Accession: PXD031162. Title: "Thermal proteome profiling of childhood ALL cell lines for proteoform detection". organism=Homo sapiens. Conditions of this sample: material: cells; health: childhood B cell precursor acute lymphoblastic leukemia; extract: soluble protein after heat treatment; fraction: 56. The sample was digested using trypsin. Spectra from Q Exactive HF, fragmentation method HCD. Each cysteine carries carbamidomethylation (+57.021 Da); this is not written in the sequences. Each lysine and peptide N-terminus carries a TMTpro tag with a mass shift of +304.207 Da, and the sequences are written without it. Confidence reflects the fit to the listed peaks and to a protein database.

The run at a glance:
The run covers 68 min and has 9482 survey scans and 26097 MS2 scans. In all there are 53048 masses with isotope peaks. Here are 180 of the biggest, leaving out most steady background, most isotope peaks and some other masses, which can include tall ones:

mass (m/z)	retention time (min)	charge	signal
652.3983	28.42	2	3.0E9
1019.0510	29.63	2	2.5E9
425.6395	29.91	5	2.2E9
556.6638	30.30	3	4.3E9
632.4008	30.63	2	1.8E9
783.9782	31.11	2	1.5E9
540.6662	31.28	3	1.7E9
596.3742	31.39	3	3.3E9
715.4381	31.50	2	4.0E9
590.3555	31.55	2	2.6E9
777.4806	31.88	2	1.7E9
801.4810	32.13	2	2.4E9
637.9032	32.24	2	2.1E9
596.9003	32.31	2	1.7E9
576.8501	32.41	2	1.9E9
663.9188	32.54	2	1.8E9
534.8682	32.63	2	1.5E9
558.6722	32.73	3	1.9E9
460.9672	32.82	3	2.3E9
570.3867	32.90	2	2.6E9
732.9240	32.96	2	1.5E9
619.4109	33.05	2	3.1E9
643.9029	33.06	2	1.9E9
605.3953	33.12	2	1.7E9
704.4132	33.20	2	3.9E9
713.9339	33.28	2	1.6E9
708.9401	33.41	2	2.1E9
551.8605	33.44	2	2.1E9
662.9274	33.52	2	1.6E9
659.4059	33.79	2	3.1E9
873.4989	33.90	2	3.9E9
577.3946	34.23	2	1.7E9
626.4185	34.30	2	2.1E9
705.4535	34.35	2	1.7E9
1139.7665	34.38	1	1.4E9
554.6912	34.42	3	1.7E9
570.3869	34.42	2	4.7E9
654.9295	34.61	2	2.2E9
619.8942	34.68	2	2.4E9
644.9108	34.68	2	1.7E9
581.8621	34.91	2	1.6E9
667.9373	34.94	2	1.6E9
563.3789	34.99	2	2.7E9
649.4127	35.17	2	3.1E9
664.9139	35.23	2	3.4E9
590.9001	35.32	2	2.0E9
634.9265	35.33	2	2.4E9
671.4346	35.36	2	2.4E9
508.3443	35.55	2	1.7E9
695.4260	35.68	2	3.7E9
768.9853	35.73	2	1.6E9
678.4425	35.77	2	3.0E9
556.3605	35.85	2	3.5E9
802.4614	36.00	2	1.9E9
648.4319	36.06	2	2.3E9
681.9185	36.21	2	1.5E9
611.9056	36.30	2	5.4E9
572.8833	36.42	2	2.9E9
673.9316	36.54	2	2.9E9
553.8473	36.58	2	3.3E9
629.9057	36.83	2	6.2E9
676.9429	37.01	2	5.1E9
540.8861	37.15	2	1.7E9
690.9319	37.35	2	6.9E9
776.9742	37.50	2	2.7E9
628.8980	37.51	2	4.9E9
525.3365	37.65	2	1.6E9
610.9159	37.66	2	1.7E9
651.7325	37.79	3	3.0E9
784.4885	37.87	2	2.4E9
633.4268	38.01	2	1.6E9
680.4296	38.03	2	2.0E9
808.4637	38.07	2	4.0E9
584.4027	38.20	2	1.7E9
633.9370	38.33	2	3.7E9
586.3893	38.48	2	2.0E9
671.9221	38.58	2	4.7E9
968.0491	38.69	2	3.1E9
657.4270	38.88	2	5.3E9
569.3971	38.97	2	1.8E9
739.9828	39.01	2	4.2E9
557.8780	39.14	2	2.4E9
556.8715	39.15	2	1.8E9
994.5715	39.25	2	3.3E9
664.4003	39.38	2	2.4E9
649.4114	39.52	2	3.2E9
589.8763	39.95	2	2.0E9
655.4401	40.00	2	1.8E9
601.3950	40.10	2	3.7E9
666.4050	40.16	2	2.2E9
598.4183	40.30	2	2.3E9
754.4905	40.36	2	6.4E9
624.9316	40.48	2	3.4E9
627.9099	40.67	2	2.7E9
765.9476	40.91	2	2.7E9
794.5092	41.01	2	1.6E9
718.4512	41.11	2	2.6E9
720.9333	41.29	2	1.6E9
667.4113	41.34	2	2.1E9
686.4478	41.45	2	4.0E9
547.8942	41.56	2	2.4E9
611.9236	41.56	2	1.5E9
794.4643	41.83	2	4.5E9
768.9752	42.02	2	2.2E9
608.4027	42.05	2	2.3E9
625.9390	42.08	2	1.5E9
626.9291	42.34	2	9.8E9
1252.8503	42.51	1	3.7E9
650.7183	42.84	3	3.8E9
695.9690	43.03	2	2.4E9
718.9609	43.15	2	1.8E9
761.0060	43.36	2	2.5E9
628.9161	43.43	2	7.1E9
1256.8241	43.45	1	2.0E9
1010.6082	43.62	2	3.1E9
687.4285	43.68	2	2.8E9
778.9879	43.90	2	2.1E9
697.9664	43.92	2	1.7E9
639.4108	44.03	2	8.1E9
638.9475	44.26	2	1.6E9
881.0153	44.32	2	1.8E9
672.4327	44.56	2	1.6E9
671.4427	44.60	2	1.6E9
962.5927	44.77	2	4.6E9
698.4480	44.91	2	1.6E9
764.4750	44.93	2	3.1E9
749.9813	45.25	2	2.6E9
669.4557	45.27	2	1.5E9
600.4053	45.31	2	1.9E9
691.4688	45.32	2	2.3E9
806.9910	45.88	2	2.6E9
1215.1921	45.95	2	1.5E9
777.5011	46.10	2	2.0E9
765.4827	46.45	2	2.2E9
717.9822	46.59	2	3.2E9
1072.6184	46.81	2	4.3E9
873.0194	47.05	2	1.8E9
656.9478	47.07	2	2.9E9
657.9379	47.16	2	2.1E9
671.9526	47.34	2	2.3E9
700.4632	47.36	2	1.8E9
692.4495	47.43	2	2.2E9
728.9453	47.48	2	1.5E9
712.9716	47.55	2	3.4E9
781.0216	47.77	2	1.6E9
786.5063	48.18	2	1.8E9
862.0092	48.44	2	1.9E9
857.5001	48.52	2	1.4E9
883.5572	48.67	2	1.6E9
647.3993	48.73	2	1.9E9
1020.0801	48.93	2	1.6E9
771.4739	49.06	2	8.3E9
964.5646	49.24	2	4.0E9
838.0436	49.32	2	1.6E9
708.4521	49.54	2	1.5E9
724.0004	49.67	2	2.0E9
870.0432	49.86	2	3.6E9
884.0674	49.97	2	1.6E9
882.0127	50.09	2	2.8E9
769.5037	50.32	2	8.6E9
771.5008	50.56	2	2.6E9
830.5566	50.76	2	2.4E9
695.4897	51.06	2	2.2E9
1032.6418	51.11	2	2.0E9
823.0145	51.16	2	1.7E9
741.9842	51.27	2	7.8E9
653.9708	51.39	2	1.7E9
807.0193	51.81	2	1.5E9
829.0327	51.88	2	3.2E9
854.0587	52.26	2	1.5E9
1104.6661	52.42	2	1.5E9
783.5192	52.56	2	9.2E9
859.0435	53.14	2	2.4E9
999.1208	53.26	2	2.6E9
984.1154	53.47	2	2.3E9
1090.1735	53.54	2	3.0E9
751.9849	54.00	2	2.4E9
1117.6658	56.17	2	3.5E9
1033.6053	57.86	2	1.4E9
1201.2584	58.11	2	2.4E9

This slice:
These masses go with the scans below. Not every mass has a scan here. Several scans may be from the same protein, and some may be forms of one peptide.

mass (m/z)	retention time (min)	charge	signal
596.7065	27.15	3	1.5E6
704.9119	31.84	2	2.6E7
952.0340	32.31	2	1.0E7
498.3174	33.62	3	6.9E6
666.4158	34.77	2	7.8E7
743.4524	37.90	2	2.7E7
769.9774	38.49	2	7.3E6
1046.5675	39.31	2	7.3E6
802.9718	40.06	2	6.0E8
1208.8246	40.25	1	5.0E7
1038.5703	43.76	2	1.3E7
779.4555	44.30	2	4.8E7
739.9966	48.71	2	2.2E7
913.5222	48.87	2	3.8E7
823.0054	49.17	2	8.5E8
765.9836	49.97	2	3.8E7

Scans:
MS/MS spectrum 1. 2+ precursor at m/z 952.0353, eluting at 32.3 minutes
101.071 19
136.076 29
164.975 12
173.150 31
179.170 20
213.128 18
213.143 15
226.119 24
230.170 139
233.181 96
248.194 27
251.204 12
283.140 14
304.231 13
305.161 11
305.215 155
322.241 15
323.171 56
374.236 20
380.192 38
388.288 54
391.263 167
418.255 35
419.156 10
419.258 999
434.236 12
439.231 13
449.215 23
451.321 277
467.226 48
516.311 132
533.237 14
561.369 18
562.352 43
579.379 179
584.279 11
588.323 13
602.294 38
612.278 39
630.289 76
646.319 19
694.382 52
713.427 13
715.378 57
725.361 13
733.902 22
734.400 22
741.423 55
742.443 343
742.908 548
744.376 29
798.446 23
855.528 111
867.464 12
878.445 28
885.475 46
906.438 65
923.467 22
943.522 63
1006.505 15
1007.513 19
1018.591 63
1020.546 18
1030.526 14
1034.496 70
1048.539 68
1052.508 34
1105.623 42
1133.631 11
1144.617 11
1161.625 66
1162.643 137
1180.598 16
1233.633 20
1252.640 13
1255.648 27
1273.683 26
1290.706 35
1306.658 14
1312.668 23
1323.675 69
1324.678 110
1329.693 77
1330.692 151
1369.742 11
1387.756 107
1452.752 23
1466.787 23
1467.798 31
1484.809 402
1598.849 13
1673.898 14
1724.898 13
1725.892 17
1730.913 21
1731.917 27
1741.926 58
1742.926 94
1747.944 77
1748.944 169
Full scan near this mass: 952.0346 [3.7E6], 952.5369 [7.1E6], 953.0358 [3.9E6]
Fragment assignments: y1 +K (451.321), y2 +Q (579.379), y3 +Y (742.443), y4 +I (855.528), y5 +Y (1018.591), y6 +S (1105.623), y7 +G (1162.643), y8 +Q (1290.706), y9 +P (1387.756), y9^2+ (694.382), y10 +P (1484.809), y10^2+ (742.908), b1 +N (419.258), b2 +P (516.311), b4 +PQ (741.423), b5 +G (798.446), b6 +S (885.475), b7 +Y (1048.539), b8 +I (1161.625), b9 +Y (1324.678), b10 +Q (1452.752), y2-H2O (561.369), y2-NH3 (562.352), y8-NH3 (1273.683), y9-H2O (1369.742), y10-H2O (1466.787), y10-H2O^2+ (733.902), y10-NH3^2+ (734.400), b6-H2O (867.464), b7-H2O (1030.526), a1 (391.263), a4 (713.427), a7 (1020.546), a8 (1133.631), parent-NH3^2+ (943.522), internal PQ (226.119), internal PQG (283.140), internal PPQ (323.171), internal PPQG (380.192), internal PPQGS (467.226), internal PQGSY (533.237), internal PPQGSY (630.289), internal PQGSYI (646.319), Q immonium (101.071), Y immonium (136.076), intact tag (305.215), y10-H2O 13C (1467.798)
Best candidate: NPPQGSYIYQK
Estimated probability: 0.99
Alternative assignments: -
Protein: Arf-GAP with Rho-GAP domain, ANK repeat and PH domain-containing protein 1 (ARAP1, Q96P48)

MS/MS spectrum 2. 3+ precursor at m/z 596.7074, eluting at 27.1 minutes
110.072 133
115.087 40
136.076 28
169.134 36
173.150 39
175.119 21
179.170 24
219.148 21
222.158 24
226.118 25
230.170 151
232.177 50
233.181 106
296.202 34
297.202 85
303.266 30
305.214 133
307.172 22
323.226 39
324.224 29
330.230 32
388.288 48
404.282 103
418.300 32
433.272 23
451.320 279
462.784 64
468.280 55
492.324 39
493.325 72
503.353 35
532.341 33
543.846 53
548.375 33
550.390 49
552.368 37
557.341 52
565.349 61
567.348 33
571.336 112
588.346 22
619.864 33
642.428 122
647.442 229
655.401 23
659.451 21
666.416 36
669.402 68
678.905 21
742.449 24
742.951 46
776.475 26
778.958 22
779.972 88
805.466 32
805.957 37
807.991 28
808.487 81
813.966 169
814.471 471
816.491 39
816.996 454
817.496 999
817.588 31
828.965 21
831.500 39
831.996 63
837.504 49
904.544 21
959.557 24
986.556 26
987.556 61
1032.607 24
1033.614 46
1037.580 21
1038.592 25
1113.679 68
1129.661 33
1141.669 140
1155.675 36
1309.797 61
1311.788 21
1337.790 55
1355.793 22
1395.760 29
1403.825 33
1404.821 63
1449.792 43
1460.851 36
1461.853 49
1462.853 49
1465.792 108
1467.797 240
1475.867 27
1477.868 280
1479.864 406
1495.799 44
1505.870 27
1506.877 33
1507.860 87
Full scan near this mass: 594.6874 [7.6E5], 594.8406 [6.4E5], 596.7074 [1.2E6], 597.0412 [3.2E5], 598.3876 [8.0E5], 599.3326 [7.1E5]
Fragment assignments: y1 +K (451.320), y2 +V (550.390), y3 +P (647.442), y3^2+ (324.224), y6 +GAE (904.544), y7 +Q (1032.607), y8 +P (1129.661), b1 +V (404.282), b2 +V (503.353), b3 +R (659.451), b3^2+ (330.230), b8 (1141.669), b8^2+ (571.336), b9^2+ +P (619.864), b10 +V (1337.790), b10^2+ (669.402), b3-NH3 (642.428), b6-NH3^2+ (462.784), a8 (1113.679), a10 (1309.797), intact tag (305.214)
Best candidate: VVRPQGAEPVK
Estimated probability: 0.99
Alternative assignments: -
Protein: Calmodulin-regulated spectrin-associated protein 2 (CAMSAP2, Q08AD1)

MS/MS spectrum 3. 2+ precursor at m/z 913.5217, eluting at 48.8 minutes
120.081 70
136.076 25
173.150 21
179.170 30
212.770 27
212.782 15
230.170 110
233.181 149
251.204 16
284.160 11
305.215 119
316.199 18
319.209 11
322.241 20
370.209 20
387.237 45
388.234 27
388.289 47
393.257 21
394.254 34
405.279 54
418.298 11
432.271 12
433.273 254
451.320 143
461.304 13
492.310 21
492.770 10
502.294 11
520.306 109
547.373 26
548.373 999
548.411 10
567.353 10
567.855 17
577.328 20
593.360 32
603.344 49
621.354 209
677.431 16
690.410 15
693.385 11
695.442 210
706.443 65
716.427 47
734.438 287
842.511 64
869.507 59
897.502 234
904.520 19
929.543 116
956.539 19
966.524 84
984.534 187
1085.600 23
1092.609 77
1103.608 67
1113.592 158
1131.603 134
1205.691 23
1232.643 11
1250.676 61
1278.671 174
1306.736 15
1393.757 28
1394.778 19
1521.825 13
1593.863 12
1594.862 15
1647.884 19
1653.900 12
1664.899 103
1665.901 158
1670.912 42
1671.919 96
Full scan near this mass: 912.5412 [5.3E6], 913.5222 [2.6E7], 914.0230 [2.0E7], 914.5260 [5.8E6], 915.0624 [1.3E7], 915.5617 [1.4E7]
Fragment assignments: y1 +K (451.320), y2 +P (548.373), y3 +F (695.442), y4 +F (842.511), y5 +S (929.543), y6 +Y (1092.609), y7 +L (1205.691), y7^2+ (603.344), y8 +T (1306.736), b1 +Q (433.273), b2 +S (520.306), b3 +T (621.354), b4 +L (734.438), b5 +Y (897.502), b6 +S (984.534), b7 +F (1131.603), b8 +F (1278.671), y3-H2O (677.431), b2-H2O (502.294), b4-H2O (716.427), b6-H2O (966.524), b7-H2O (1113.592), a1 (405.279), a2 (492.310), a3 (593.360), a4 (706.443), a5 (869.507), a6 (956.539), a7 (1103.608), a8 (1250.676), parent-H2O^2+ (904.520), F immonium (120.081), Y immonium (136.076), intact tag (305.215)
Best candidate: QSTLYSFFPK
Estimated probability: 0.99
Alternative assignments: -
Protein: DNA mismatch repair protein Msh6 (MSH6, P52701)

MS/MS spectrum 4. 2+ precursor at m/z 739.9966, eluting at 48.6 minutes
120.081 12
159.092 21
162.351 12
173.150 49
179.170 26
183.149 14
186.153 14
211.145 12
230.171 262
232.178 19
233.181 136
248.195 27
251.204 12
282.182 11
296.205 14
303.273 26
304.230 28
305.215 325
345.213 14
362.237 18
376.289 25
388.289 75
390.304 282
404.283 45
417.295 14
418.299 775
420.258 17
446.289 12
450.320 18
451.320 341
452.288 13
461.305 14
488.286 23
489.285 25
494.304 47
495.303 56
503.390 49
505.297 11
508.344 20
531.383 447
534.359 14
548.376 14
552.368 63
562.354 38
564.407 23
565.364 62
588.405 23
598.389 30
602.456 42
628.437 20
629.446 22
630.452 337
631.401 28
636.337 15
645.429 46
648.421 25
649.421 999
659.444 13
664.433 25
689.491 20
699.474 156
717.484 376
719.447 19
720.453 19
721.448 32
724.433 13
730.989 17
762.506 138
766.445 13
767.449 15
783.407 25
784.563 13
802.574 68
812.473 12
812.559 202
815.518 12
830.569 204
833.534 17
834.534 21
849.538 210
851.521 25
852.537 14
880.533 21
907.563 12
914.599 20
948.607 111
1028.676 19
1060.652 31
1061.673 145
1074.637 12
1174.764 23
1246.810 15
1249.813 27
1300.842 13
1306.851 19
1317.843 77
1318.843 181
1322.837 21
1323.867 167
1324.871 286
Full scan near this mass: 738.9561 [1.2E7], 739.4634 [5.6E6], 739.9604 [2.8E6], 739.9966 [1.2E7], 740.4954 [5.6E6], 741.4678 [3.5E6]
Fragment assignments: y1 +K (451.320), y2 +T (552.368), y3 +P (649.421), y4 +L (762.506), y5 +S (849.538), y6 +V (948.607), b1 +L (418.299), b2 +L (531.383), b3 +V (630.452), b4 +S (717.484), b5 +L (830.569), b7 +PT (1028.676), y2-H2O (534.359), b4-H2O (699.474), b5-H2O (812.559), a1 (390.304), a2 (503.390), a3 (602.456), a4 (689.491), a5 (802.574), parent-H2O^2+ (730.989), internal LP-CO (183.149), internal LP (211.145), intact tag (305.215)
Best candidate: LLVSLPTK
Estimated probability: 0.99
Alternative assignments: -
Protein: Arf-GAP with Rho-GAP domain, ANK repeat and PH domain-containing protein 1 (ARAP1, Q96P48)

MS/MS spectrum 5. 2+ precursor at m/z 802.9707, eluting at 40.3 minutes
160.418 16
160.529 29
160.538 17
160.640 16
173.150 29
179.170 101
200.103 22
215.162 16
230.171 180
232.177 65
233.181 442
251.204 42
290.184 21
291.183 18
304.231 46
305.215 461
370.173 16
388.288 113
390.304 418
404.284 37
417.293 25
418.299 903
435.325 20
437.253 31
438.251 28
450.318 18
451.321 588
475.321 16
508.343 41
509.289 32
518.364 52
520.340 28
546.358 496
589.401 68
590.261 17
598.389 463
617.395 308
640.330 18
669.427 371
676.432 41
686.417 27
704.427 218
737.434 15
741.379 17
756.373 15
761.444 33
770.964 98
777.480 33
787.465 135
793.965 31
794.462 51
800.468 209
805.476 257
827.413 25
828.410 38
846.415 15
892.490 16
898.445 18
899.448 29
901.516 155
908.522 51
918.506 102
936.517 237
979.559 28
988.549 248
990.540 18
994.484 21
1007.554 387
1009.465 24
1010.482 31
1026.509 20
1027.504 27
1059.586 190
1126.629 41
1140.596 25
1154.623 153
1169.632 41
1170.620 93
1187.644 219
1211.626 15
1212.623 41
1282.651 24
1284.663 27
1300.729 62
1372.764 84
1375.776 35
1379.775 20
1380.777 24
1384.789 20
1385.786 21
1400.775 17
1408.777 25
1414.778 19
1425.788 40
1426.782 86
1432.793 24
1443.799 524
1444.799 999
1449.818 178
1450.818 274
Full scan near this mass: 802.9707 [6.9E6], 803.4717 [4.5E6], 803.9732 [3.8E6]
Fragment assignments: y1 +K (451.321), y2 +F (598.389), y3 +A (669.427), y4 +M (800.468), y5 +T (901.516), y6 +S (988.549), y7 +A (1059.586), y8 +Q (1187.644), b1 +I (418.299), b2 +Q (546.358), b3 +A (617.395), b4 +S (704.427), b5 +T (805.476), b6 +M (936.517), b7 +A (1007.554), b8 +F (1154.623), y8-H2O (1169.632), y8-NH3 (1170.620), b4-H2O (686.417), b5-H2O (787.465), b6-H2O (918.506), a1 (390.304), a2 (518.364), a3 (589.401), a4 (676.432), a5 (777.480), a6 (908.522), a7 (979.559), a8 (1126.629), parent-H2O^2+ (793.965), parent-NH3^2+ (794.462), internal QA (200.103), intact tag (305.215)
Best candidate: IQASTMAFK
Estimated probability: 0.99
Alternative assignments: -
Protein: Transgelin-2 (TAGLN2, P37802)

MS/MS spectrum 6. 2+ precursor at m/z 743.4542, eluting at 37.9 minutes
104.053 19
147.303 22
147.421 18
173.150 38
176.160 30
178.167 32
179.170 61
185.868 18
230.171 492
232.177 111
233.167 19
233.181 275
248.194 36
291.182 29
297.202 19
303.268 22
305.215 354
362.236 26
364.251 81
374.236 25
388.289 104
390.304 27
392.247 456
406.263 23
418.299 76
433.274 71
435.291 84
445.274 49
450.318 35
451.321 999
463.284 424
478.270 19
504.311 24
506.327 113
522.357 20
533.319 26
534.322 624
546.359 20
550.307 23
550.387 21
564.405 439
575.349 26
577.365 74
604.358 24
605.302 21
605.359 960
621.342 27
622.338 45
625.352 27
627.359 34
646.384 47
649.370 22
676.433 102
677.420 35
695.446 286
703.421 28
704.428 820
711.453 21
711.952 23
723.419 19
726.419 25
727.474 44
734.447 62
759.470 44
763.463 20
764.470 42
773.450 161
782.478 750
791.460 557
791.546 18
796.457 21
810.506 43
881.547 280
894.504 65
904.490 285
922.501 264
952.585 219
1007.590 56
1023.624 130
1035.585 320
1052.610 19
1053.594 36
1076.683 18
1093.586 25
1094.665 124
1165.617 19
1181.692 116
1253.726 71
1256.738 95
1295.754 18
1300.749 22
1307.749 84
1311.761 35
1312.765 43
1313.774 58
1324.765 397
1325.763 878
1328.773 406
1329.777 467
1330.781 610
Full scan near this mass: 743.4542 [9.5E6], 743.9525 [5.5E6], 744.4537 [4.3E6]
Fragment assignments: y1 +K (451.321), y2 +L (564.405), y3 +M (695.446), y4 +S (782.478), y5 +V (881.547), y6 +A (952.585), y7 +A (1023.624), y8 +A (1094.665), b1 +S (392.247), b2 +A (463.284), b3 +A (534.322), b4 +A (605.359), b5 +V (704.428), b6 +S (791.460), b7 +M (922.501), b8 +L (1035.585), y4-H2O (764.470), b2-H2O (445.274), b6-H2O (773.450), b7-H2O (904.490), a1 (364.251), a2 (435.291), a3 (506.327), a4 (577.365), a5 (676.433), a6 (763.463), a7 (894.504), a8 (1007.590), parent-H2O^2+ (734.447), M immonium (104.053), intact tag (305.215)
Best candidate: SAAAVSMLK
Estimated probability: 0.99
Alternative assignments: -
Protein: Proteasome subunit alpha type-4 (PSMA4, P25789)

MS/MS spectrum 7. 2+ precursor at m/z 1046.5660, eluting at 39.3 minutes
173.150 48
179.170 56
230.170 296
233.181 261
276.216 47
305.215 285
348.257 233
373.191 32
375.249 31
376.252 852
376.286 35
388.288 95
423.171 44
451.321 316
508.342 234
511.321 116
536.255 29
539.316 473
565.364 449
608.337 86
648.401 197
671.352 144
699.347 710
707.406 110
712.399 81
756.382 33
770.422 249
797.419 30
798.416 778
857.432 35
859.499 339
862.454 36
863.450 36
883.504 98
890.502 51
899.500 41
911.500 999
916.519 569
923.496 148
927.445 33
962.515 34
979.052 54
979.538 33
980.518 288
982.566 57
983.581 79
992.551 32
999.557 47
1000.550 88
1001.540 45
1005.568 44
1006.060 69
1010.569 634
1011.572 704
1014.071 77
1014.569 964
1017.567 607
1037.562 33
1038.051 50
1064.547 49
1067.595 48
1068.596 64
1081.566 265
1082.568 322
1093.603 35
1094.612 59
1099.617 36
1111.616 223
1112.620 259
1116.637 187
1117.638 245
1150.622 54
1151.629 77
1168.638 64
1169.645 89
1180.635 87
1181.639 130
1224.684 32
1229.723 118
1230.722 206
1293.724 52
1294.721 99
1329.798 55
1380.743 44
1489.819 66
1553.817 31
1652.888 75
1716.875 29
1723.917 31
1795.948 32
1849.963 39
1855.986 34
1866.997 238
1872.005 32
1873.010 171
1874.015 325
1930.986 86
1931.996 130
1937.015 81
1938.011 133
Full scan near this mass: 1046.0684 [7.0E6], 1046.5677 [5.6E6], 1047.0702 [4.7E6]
Fragment assignments: y1 +K (451.321), y2 +G (508.342), y3 +G (565.364), y4 +M[Oxidation] (712.399), y6 +PN (923.496), y7 +G (980.518), y8 +T (1081.566), y9 +V (1180.635), y10 +L (1293.724), b1 +A (376.252), b2 +Y (539.316), b3 +C (699.347), b4 +V (798.416), b5 +L (911.500), b6 +V (1010.569), b7 +T (1111.616), b8 +G (1168.638), y4-CH4SO (648.401), y6-CH4SO (859.499), y7-CH4SO (916.519), y8-CH4SO (1017.567), y8-NH3 (1064.547), y9-CH4SO (1116.637), y10-CH4SO (1229.723), b6-H2O (992.551), b7-H2O (1093.603), b8-H2O (1150.622), a1 (348.257), a2 (511.321), a3 (671.352), a4 (770.422), a5 (883.504), parent-CH4SO^2+ (1014.071), parent-NH3^2+ (1037.562), internal CVL (373.191), internal YCV (423.171), internal YCVL (536.255), intact tag (305.215), b6 13C (1011.572), parent-CH4SO^2+ 13C (1014.569), y8 13C (1082.568), b7-H2O 13C (1094.612), b7 13C (1112.620), y9-CH4SO 13C (1117.638), b8-H2O 13C (1151.629), b8 13C (1169.645), y9 13C (1181.639), y10-CH4SO 13C (1230.722), y10 13C (1294.721)
Best candidate: AYCVLVTGPNM[Oxidation]GGK via the M+1 peak
Estimated probability: 0.99
Alternative assignments: -
Protein: DNA mismatch repair protein Msh6 (MSH6, P52701)

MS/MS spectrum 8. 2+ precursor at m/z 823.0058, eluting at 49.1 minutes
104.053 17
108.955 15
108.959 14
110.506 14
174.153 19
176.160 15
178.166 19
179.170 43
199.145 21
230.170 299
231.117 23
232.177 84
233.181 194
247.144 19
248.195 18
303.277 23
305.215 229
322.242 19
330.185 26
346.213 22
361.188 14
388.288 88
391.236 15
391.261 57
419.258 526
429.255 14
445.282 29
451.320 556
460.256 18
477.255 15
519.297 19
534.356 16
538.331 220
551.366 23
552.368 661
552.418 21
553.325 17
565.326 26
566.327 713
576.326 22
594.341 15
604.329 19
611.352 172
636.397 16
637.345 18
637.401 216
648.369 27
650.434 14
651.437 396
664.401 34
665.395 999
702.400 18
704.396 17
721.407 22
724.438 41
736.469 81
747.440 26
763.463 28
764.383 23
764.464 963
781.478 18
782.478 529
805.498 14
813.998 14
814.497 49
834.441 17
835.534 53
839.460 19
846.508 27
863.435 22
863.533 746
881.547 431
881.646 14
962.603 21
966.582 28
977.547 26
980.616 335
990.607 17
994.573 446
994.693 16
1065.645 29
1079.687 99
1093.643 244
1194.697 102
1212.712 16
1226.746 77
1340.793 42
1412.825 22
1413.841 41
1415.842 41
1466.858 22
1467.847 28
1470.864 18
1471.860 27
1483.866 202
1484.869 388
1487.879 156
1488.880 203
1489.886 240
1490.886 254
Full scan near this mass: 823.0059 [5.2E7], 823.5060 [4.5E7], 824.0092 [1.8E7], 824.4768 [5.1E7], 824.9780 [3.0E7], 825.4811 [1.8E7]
Fragment assignments: y1 +K (451.320), y2 +T (552.368), y3 +V (651.437), y4 +M (782.478), y5 +V (881.547), y6 +V (980.616), y7 +V (1079.687), y8 +F (1226.746), b1 +N (419.258), b2 +F (566.327), b3 +V (665.395), b4 +V (764.464), b5 +V (863.533), b6 +M (994.573), b7 +V (1093.643), b8 +T (1194.697), y2-H2O (534.356), y6-H2O (962.603), b3-NH3 (648.369), b4-NH3 (747.440), b5-NH3 (846.508), b6-NH3 (977.547), a1 (391.261), a2 (538.331), a3 (637.401), a4 (736.469), a5 (835.534), a6 (966.582), a7 (1065.645), parent-H2O^2+ (813.998), parent-NH3^2+ (814.497), internal VV (199.145), internal VM (231.117), internal FV (247.144), internal VVM (330.185), internal FVV (346.213), internal VVVM (429.255), internal FVVV (445.282), M immonium (104.053), intact tag (305.215)
Best candidate: NFVVVMVTK
Estimated probability: 0.99
Alternative assignments: -
Protein: UV excision repair protein RAD23 homolog A (RAD23A, P54725) (or a close relative)

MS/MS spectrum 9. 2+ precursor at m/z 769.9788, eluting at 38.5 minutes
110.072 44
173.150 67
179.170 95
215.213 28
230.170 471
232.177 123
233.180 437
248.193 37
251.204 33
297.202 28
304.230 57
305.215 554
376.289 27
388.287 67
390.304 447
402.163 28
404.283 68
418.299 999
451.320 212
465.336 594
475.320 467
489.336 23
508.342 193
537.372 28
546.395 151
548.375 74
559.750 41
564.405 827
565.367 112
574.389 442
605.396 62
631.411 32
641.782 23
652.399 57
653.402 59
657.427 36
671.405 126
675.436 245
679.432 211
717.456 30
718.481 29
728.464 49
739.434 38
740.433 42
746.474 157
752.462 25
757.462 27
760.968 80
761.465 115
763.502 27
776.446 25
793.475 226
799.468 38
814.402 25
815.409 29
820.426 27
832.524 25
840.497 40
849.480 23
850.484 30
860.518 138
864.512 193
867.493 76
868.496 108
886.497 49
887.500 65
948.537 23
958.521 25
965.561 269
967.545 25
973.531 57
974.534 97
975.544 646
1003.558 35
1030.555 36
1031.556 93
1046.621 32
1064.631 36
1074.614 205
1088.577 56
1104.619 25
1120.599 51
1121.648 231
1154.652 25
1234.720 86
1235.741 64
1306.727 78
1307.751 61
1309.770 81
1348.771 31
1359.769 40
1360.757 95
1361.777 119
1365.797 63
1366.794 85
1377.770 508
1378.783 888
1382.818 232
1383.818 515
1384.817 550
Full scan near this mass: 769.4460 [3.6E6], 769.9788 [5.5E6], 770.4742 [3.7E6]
Fragment assignments: nothing assigned
Best candidate: no confident match

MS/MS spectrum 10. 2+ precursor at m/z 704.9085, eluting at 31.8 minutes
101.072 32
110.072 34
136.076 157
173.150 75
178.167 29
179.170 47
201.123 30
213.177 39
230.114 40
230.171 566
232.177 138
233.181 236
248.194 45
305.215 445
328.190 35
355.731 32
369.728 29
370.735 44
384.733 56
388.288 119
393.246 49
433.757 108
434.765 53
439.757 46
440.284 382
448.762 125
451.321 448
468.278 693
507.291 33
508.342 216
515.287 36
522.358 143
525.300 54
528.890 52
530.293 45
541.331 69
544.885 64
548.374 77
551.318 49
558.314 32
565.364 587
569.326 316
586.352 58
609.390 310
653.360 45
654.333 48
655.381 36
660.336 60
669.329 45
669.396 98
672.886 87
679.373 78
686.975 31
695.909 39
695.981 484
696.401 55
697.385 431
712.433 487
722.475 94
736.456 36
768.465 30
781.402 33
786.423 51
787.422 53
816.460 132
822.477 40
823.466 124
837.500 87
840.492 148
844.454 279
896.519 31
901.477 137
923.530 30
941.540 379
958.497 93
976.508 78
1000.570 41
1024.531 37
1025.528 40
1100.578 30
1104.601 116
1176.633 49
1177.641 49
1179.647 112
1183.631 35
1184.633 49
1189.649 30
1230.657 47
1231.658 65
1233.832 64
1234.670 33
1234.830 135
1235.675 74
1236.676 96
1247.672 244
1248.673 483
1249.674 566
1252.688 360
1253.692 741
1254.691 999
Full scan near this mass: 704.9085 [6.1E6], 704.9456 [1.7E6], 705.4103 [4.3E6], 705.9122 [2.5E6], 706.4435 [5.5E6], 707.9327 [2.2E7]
Fragment assignments: y1 +K (451.321), y2 +G (508.342), y3 +G (565.364), y4 +F (712.433), y5 +Q (840.492), y6 +T (941.540), b1 +Y (468.278), b2 +T (569.326), b3 +Q (697.385), b4 +F (844.454), b5 +G (901.477), b6 +G (958.497), y5-NH3 (823.466), y6-H2O (923.530), b2-H2O (551.318), b3-H2O (679.373), a1 (440.284), a2 (541.331), a3 (669.396), a4 (816.460), parent-H2O^2+ (695.909), parent-NH3^2+ (696.401), Q immonium (101.072), Y immonium (136.076), intact tag (305.215)
Best candidate: YTQFGGK
Estimated probability: 0.99
Alternative assignments: -
Protein: Proteasome subunit alpha type-4 (PSMA4, P25789)

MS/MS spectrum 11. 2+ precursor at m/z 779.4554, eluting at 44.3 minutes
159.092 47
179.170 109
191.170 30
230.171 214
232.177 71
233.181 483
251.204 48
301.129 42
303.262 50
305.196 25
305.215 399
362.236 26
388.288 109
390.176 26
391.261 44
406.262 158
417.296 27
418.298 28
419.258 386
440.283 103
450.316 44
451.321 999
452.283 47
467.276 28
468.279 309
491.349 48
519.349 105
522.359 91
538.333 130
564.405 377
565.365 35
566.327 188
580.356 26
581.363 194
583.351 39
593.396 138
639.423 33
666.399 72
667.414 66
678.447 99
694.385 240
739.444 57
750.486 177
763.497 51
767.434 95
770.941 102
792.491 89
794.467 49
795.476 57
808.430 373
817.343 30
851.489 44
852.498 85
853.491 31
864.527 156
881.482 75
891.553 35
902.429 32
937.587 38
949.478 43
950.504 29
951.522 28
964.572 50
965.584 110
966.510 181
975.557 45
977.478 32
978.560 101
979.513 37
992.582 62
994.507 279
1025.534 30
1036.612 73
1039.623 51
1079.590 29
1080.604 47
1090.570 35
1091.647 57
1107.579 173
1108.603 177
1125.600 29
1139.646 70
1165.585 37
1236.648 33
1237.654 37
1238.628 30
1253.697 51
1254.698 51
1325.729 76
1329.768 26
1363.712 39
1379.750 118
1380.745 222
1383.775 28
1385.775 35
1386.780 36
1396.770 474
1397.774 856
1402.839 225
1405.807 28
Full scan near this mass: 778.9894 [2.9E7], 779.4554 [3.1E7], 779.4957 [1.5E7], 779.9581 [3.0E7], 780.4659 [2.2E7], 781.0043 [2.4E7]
Fragment assignments: y1 +K (451.321), y2 +L (564.405), y3 +W (750.486), y4 +N (864.527), y5 +Q (992.582), y6 +F (1139.646), b1 +N (419.258), b2 +F (566.327), b3 +Q (694.385), b4 +N (808.430), b5 +W (994.507), y5-NH3 (975.557), b5-NH3 (977.478), b6-NH3 (1090.570), a1 (391.261), a2 (538.333), a5 (966.510), parent-NH3^2+ (770.941), internal FQN (390.176), W immonium (159.092), intact tag (305.215)
Best candidate: NFQNWLK
Estimated probability: 0.99
Alternative assignments: -
Protein: Transgelin-2 (TAGLN2, P37802)

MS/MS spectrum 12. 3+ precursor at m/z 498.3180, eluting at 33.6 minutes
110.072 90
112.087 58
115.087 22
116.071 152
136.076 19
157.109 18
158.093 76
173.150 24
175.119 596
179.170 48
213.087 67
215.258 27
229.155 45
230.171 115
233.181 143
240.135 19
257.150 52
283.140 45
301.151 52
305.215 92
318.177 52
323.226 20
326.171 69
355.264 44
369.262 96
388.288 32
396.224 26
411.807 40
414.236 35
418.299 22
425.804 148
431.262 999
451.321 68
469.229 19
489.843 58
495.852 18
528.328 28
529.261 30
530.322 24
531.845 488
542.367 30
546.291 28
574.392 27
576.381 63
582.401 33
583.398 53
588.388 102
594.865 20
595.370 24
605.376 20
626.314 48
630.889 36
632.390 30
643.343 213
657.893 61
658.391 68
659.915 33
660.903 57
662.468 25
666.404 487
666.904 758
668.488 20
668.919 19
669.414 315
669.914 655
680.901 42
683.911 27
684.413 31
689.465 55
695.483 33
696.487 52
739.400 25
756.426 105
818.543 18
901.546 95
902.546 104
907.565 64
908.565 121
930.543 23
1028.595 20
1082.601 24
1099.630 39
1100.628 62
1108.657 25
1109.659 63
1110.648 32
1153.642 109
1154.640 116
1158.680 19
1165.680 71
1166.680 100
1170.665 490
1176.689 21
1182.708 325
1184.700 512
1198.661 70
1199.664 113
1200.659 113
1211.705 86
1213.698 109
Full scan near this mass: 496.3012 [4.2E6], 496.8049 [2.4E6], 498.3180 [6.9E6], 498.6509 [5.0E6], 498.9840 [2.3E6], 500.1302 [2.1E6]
Fragment assignments: y1 +R (175.119), y2 +E[Methyl] (318.177), y3 +L (431.262), y4 +D (546.291), y5 +P (643.343), y6 +L (756.426), b1^2+ +K (369.262), b2^2+ +L (425.804), b4^2+ +PD (531.845), b5^2+ +L (588.388), b6^2+ +E[Methyl] (659.915), y1-H2O (157.109), y1-NH3 (158.093), y2-NH3 (301.151), y3-NH3 (414.236), y4-NH3 (529.261), y5-NH3 (626.314), y6-NH3 (739.400), internal LPD (326.171), internal PDLE[Methyl] (469.229), R-NH3 immonium (112.087), intact tag (305.215)
Best candidate: KLPDLE[Methyl]R
Estimated probability: 0.70
Alternative assignments: KLPDIE[Methyl]R, probability 0.20
The I/L forms fit the peaks equally well.
Protein: DNA mismatch repair protein Msh6 (MSH6, P52701) (or a close relative)

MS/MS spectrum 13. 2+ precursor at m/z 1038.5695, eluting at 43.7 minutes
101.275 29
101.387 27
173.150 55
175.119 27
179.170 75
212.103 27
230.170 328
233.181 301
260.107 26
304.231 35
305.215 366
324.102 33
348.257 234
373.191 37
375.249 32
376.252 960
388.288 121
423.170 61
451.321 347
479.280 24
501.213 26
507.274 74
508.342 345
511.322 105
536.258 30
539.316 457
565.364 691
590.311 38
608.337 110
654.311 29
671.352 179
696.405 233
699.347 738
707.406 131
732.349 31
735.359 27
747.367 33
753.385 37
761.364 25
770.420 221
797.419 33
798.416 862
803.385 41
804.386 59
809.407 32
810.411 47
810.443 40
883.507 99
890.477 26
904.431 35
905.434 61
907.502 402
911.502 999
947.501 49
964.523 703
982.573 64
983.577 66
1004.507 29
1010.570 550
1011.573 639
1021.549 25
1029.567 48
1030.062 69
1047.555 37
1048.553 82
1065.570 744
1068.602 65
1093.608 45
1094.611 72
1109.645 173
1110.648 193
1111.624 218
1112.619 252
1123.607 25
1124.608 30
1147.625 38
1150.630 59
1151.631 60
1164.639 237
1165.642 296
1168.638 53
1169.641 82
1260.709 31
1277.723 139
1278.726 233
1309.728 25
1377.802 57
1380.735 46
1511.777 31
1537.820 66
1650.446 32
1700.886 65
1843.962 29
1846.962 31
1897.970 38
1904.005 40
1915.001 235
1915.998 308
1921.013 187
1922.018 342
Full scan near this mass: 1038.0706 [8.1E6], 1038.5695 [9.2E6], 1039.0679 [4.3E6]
Fragment assignments: y1 +K (451.321), y2 +G (508.342), y3 +G (565.364), y4 +M (696.405), y5 +N (810.443), y6 +P (907.502), y7 +G (964.523), y8 +T (1065.570), y9 +V (1164.639), y10 +L (1277.723), b1 +A (376.252), b2 +Y (539.316), b3 +C (699.347), b4 +V (798.416), b5 +L (911.502), b6 +V (1010.570), b7 +T (1111.624), b8 +G (1168.638), y6-NH3 (890.477), y7-NH3 (947.501), y8-H2O (1047.555), y8-NH3 (1048.553), b7-H2O (1093.608), b8-H2O (1150.630), a1 (348.257), a2 (511.322), a3 (671.352), a4 (770.420), a5 (883.507), a6 (982.573), internal PN (212.103), internal CV (260.107), internal YC (324.102), internal CVL (373.191), internal YCV (423.170), internal YCVL (536.258), intact tag (305.215), a6 13C (983.577), b6 13C (1011.573), b7-H2O 13C (1094.611), b7 13C (1112.619), b8-H2O 13C (1151.631), y9 13C (1165.642), b8 13C (1169.641), y10 13C (1278.726)
Best candidate: AYCVLVTGPNMGGK via the M+1 peak
Estimated probability: 0.99
Alternative assignments: -
Protein: DNA mismatch repair protein Msh6 (MSH6, P52701)

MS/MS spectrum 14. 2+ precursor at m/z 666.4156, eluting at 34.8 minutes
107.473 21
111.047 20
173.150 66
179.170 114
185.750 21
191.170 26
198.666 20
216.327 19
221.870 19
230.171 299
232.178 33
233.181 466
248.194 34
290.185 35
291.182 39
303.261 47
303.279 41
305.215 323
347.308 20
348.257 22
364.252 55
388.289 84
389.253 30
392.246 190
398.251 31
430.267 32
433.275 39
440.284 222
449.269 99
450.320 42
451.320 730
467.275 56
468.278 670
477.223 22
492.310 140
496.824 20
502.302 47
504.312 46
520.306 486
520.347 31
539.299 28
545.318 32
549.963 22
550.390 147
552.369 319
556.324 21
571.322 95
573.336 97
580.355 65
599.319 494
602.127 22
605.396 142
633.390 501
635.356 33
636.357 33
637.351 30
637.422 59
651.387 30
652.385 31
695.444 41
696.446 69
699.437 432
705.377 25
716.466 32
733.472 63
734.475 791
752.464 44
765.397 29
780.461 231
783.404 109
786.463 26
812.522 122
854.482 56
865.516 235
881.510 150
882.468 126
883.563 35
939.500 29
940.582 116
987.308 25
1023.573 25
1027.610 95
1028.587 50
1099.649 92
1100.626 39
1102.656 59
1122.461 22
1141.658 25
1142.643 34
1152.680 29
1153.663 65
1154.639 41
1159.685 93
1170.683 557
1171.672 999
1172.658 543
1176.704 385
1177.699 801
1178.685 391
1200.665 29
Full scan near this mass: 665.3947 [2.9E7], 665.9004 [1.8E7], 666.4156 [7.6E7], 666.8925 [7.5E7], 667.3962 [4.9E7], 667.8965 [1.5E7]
Fragment assignments: y1 +K (451.320), y2 +T (552.369), y3 +F (699.437), y4 +I (812.522), y5 +A (883.563), y6 +G (940.582), b1 +S (392.246), b2 +G (449.269), b3 +A (520.306), b4 +I (633.390), b5 +F (780.461), b6 +T (881.510), y4-NH3^2+ (398.251), y5-H2O^2+ (433.275), a1 (364.252), a3 (492.310), a4 (605.396), a5 (752.464), intact tag (305.215)
Best candidate: SGAIFTK
Estimated probability: 0.99
Alternative assignments: -
Protein: DNA mismatch repair protein Msh6 (MSH6, P52701)

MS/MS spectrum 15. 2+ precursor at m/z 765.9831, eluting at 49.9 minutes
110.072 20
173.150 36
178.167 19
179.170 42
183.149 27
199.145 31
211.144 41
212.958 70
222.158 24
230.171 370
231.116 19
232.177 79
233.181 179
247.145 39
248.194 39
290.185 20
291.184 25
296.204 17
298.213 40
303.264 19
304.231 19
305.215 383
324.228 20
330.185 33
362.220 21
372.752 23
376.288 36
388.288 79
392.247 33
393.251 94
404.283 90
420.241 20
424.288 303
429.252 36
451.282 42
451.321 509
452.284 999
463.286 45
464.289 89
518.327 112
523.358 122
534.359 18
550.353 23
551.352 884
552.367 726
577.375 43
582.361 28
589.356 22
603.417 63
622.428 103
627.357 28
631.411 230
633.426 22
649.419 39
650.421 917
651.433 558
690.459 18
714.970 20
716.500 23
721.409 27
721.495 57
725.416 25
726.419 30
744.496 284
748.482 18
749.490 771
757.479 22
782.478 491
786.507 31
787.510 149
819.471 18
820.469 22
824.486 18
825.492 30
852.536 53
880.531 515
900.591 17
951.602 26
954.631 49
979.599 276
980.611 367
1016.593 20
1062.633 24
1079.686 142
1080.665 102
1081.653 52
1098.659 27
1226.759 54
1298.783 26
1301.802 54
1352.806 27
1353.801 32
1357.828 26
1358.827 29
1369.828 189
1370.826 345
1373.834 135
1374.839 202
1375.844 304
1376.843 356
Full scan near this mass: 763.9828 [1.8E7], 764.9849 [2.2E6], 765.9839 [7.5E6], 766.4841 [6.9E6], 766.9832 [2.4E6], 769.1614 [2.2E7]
Relative to scan 8, this peptide measures about 114.05 Da lighter. Shared peaks include scan 8's y1, y2, y3, y4, y6 and y7. Shifted by that mass: scan 8's b2 to 452.284 (b1 here), b3 to 551.352 (b2 here), b4 to 650.421 (b3 here), b5 to 749.490 (b4 here), b6 to 880.531 (b5 here).
Fragment assignments: y1 +K (451.321), y2 +T (552.367), y3 +V (651.433), y4 +M (782.478), y6 +VV (980.611), y7 +V (1079.686), b1 +F (452.284), b2 +V (551.352), b3 +V (650.421), b4 +V (749.490), b5 +M (880.531), b6 +V (979.599), y2-H2O (534.359), y3-H2O (633.426), b7-H2O (1062.633), a1 (424.288), a2 (523.358), a3 (622.428), a4 (721.495), a5 (852.536), a6 (951.602), internal VV (199.145), internal VM (231.116), internal VVV (298.213), internal VVM (330.185), internal VVVM (429.252), intact tag (305.215)
Best candidate: FVVVMVTK
Estimated probability: 0.99
Alternative assignments: -
Protein: UV excision repair protein RAD23 homolog A (RAD23A, P54725) (or a close relative)

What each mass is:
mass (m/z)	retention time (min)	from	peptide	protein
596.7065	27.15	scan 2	VVRPQGAEPVK	CAMSAP2
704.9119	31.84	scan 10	YTQFGGK	PSMA4
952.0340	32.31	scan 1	NPPQGSYIYQK	ARAP1
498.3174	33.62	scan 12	KLPDLE[Methyl]R (I or L uncertain)	MSH6 (or a close relative)
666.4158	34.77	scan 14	SGAIFTK	MSH6
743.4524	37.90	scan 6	SAAAVSMLK	PSMA4
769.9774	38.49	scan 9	unlabelled	-
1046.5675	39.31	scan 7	AYCVLVTGPNM[Oxidation]GGK via the M+1 peak	MSH6
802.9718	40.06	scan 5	IQASTMAFK	TAGLN2
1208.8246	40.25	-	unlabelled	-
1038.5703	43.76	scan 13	AYCVLVTGPNMGGK via the M+1 peak	MSH6
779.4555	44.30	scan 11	NFQNWLK	TAGLN2
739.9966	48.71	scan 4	LLVSLPTK	ARAP1
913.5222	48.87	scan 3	QSTLYSFFPK	MSH6
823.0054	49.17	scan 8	NFVVVMVTK	RAD23A (or a close relative)
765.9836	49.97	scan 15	FVVVMVTK	RAD23A (or a close relative)

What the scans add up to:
- Scans 1 and 4: 2 peptides of Arf-GAP with Rho-GAP domain, ANK repeat and PH domain-containing protein 1 (ARAP1, Q96P48). These scans cover residues 167-174 and 337-347 of its 1450 residues.
- Scans 3, 7, 12, 13 and 14: 4 peptides of DNA mismatch repair protein Msh6 (MSH6, P52701). These scans cover residues 4-13, 722-728, 814-820 and 1127-1140 of its 1360 residues. 1 of the peptides could also come from a close relative.
- Scans 5 and 11: 2 peptides of Transgelin-2 (TAGLN2, P37802). These scans cover residues 51-57 and 80-88 of its 199 residues.
- Scans 6 and 10: 2 peptides of Proteasome subunit alpha type-4 (PSMA4, P25789). These scans cover residues 121-127 and 168-176 of its 261 residues.
- Scans 8 and 15: 2 peptides of UV excision repair protein RAD23 homolog A (RAD23A, P54725). These scans cover residues 70-78 of its 363 residues. Each could also come from a close relative.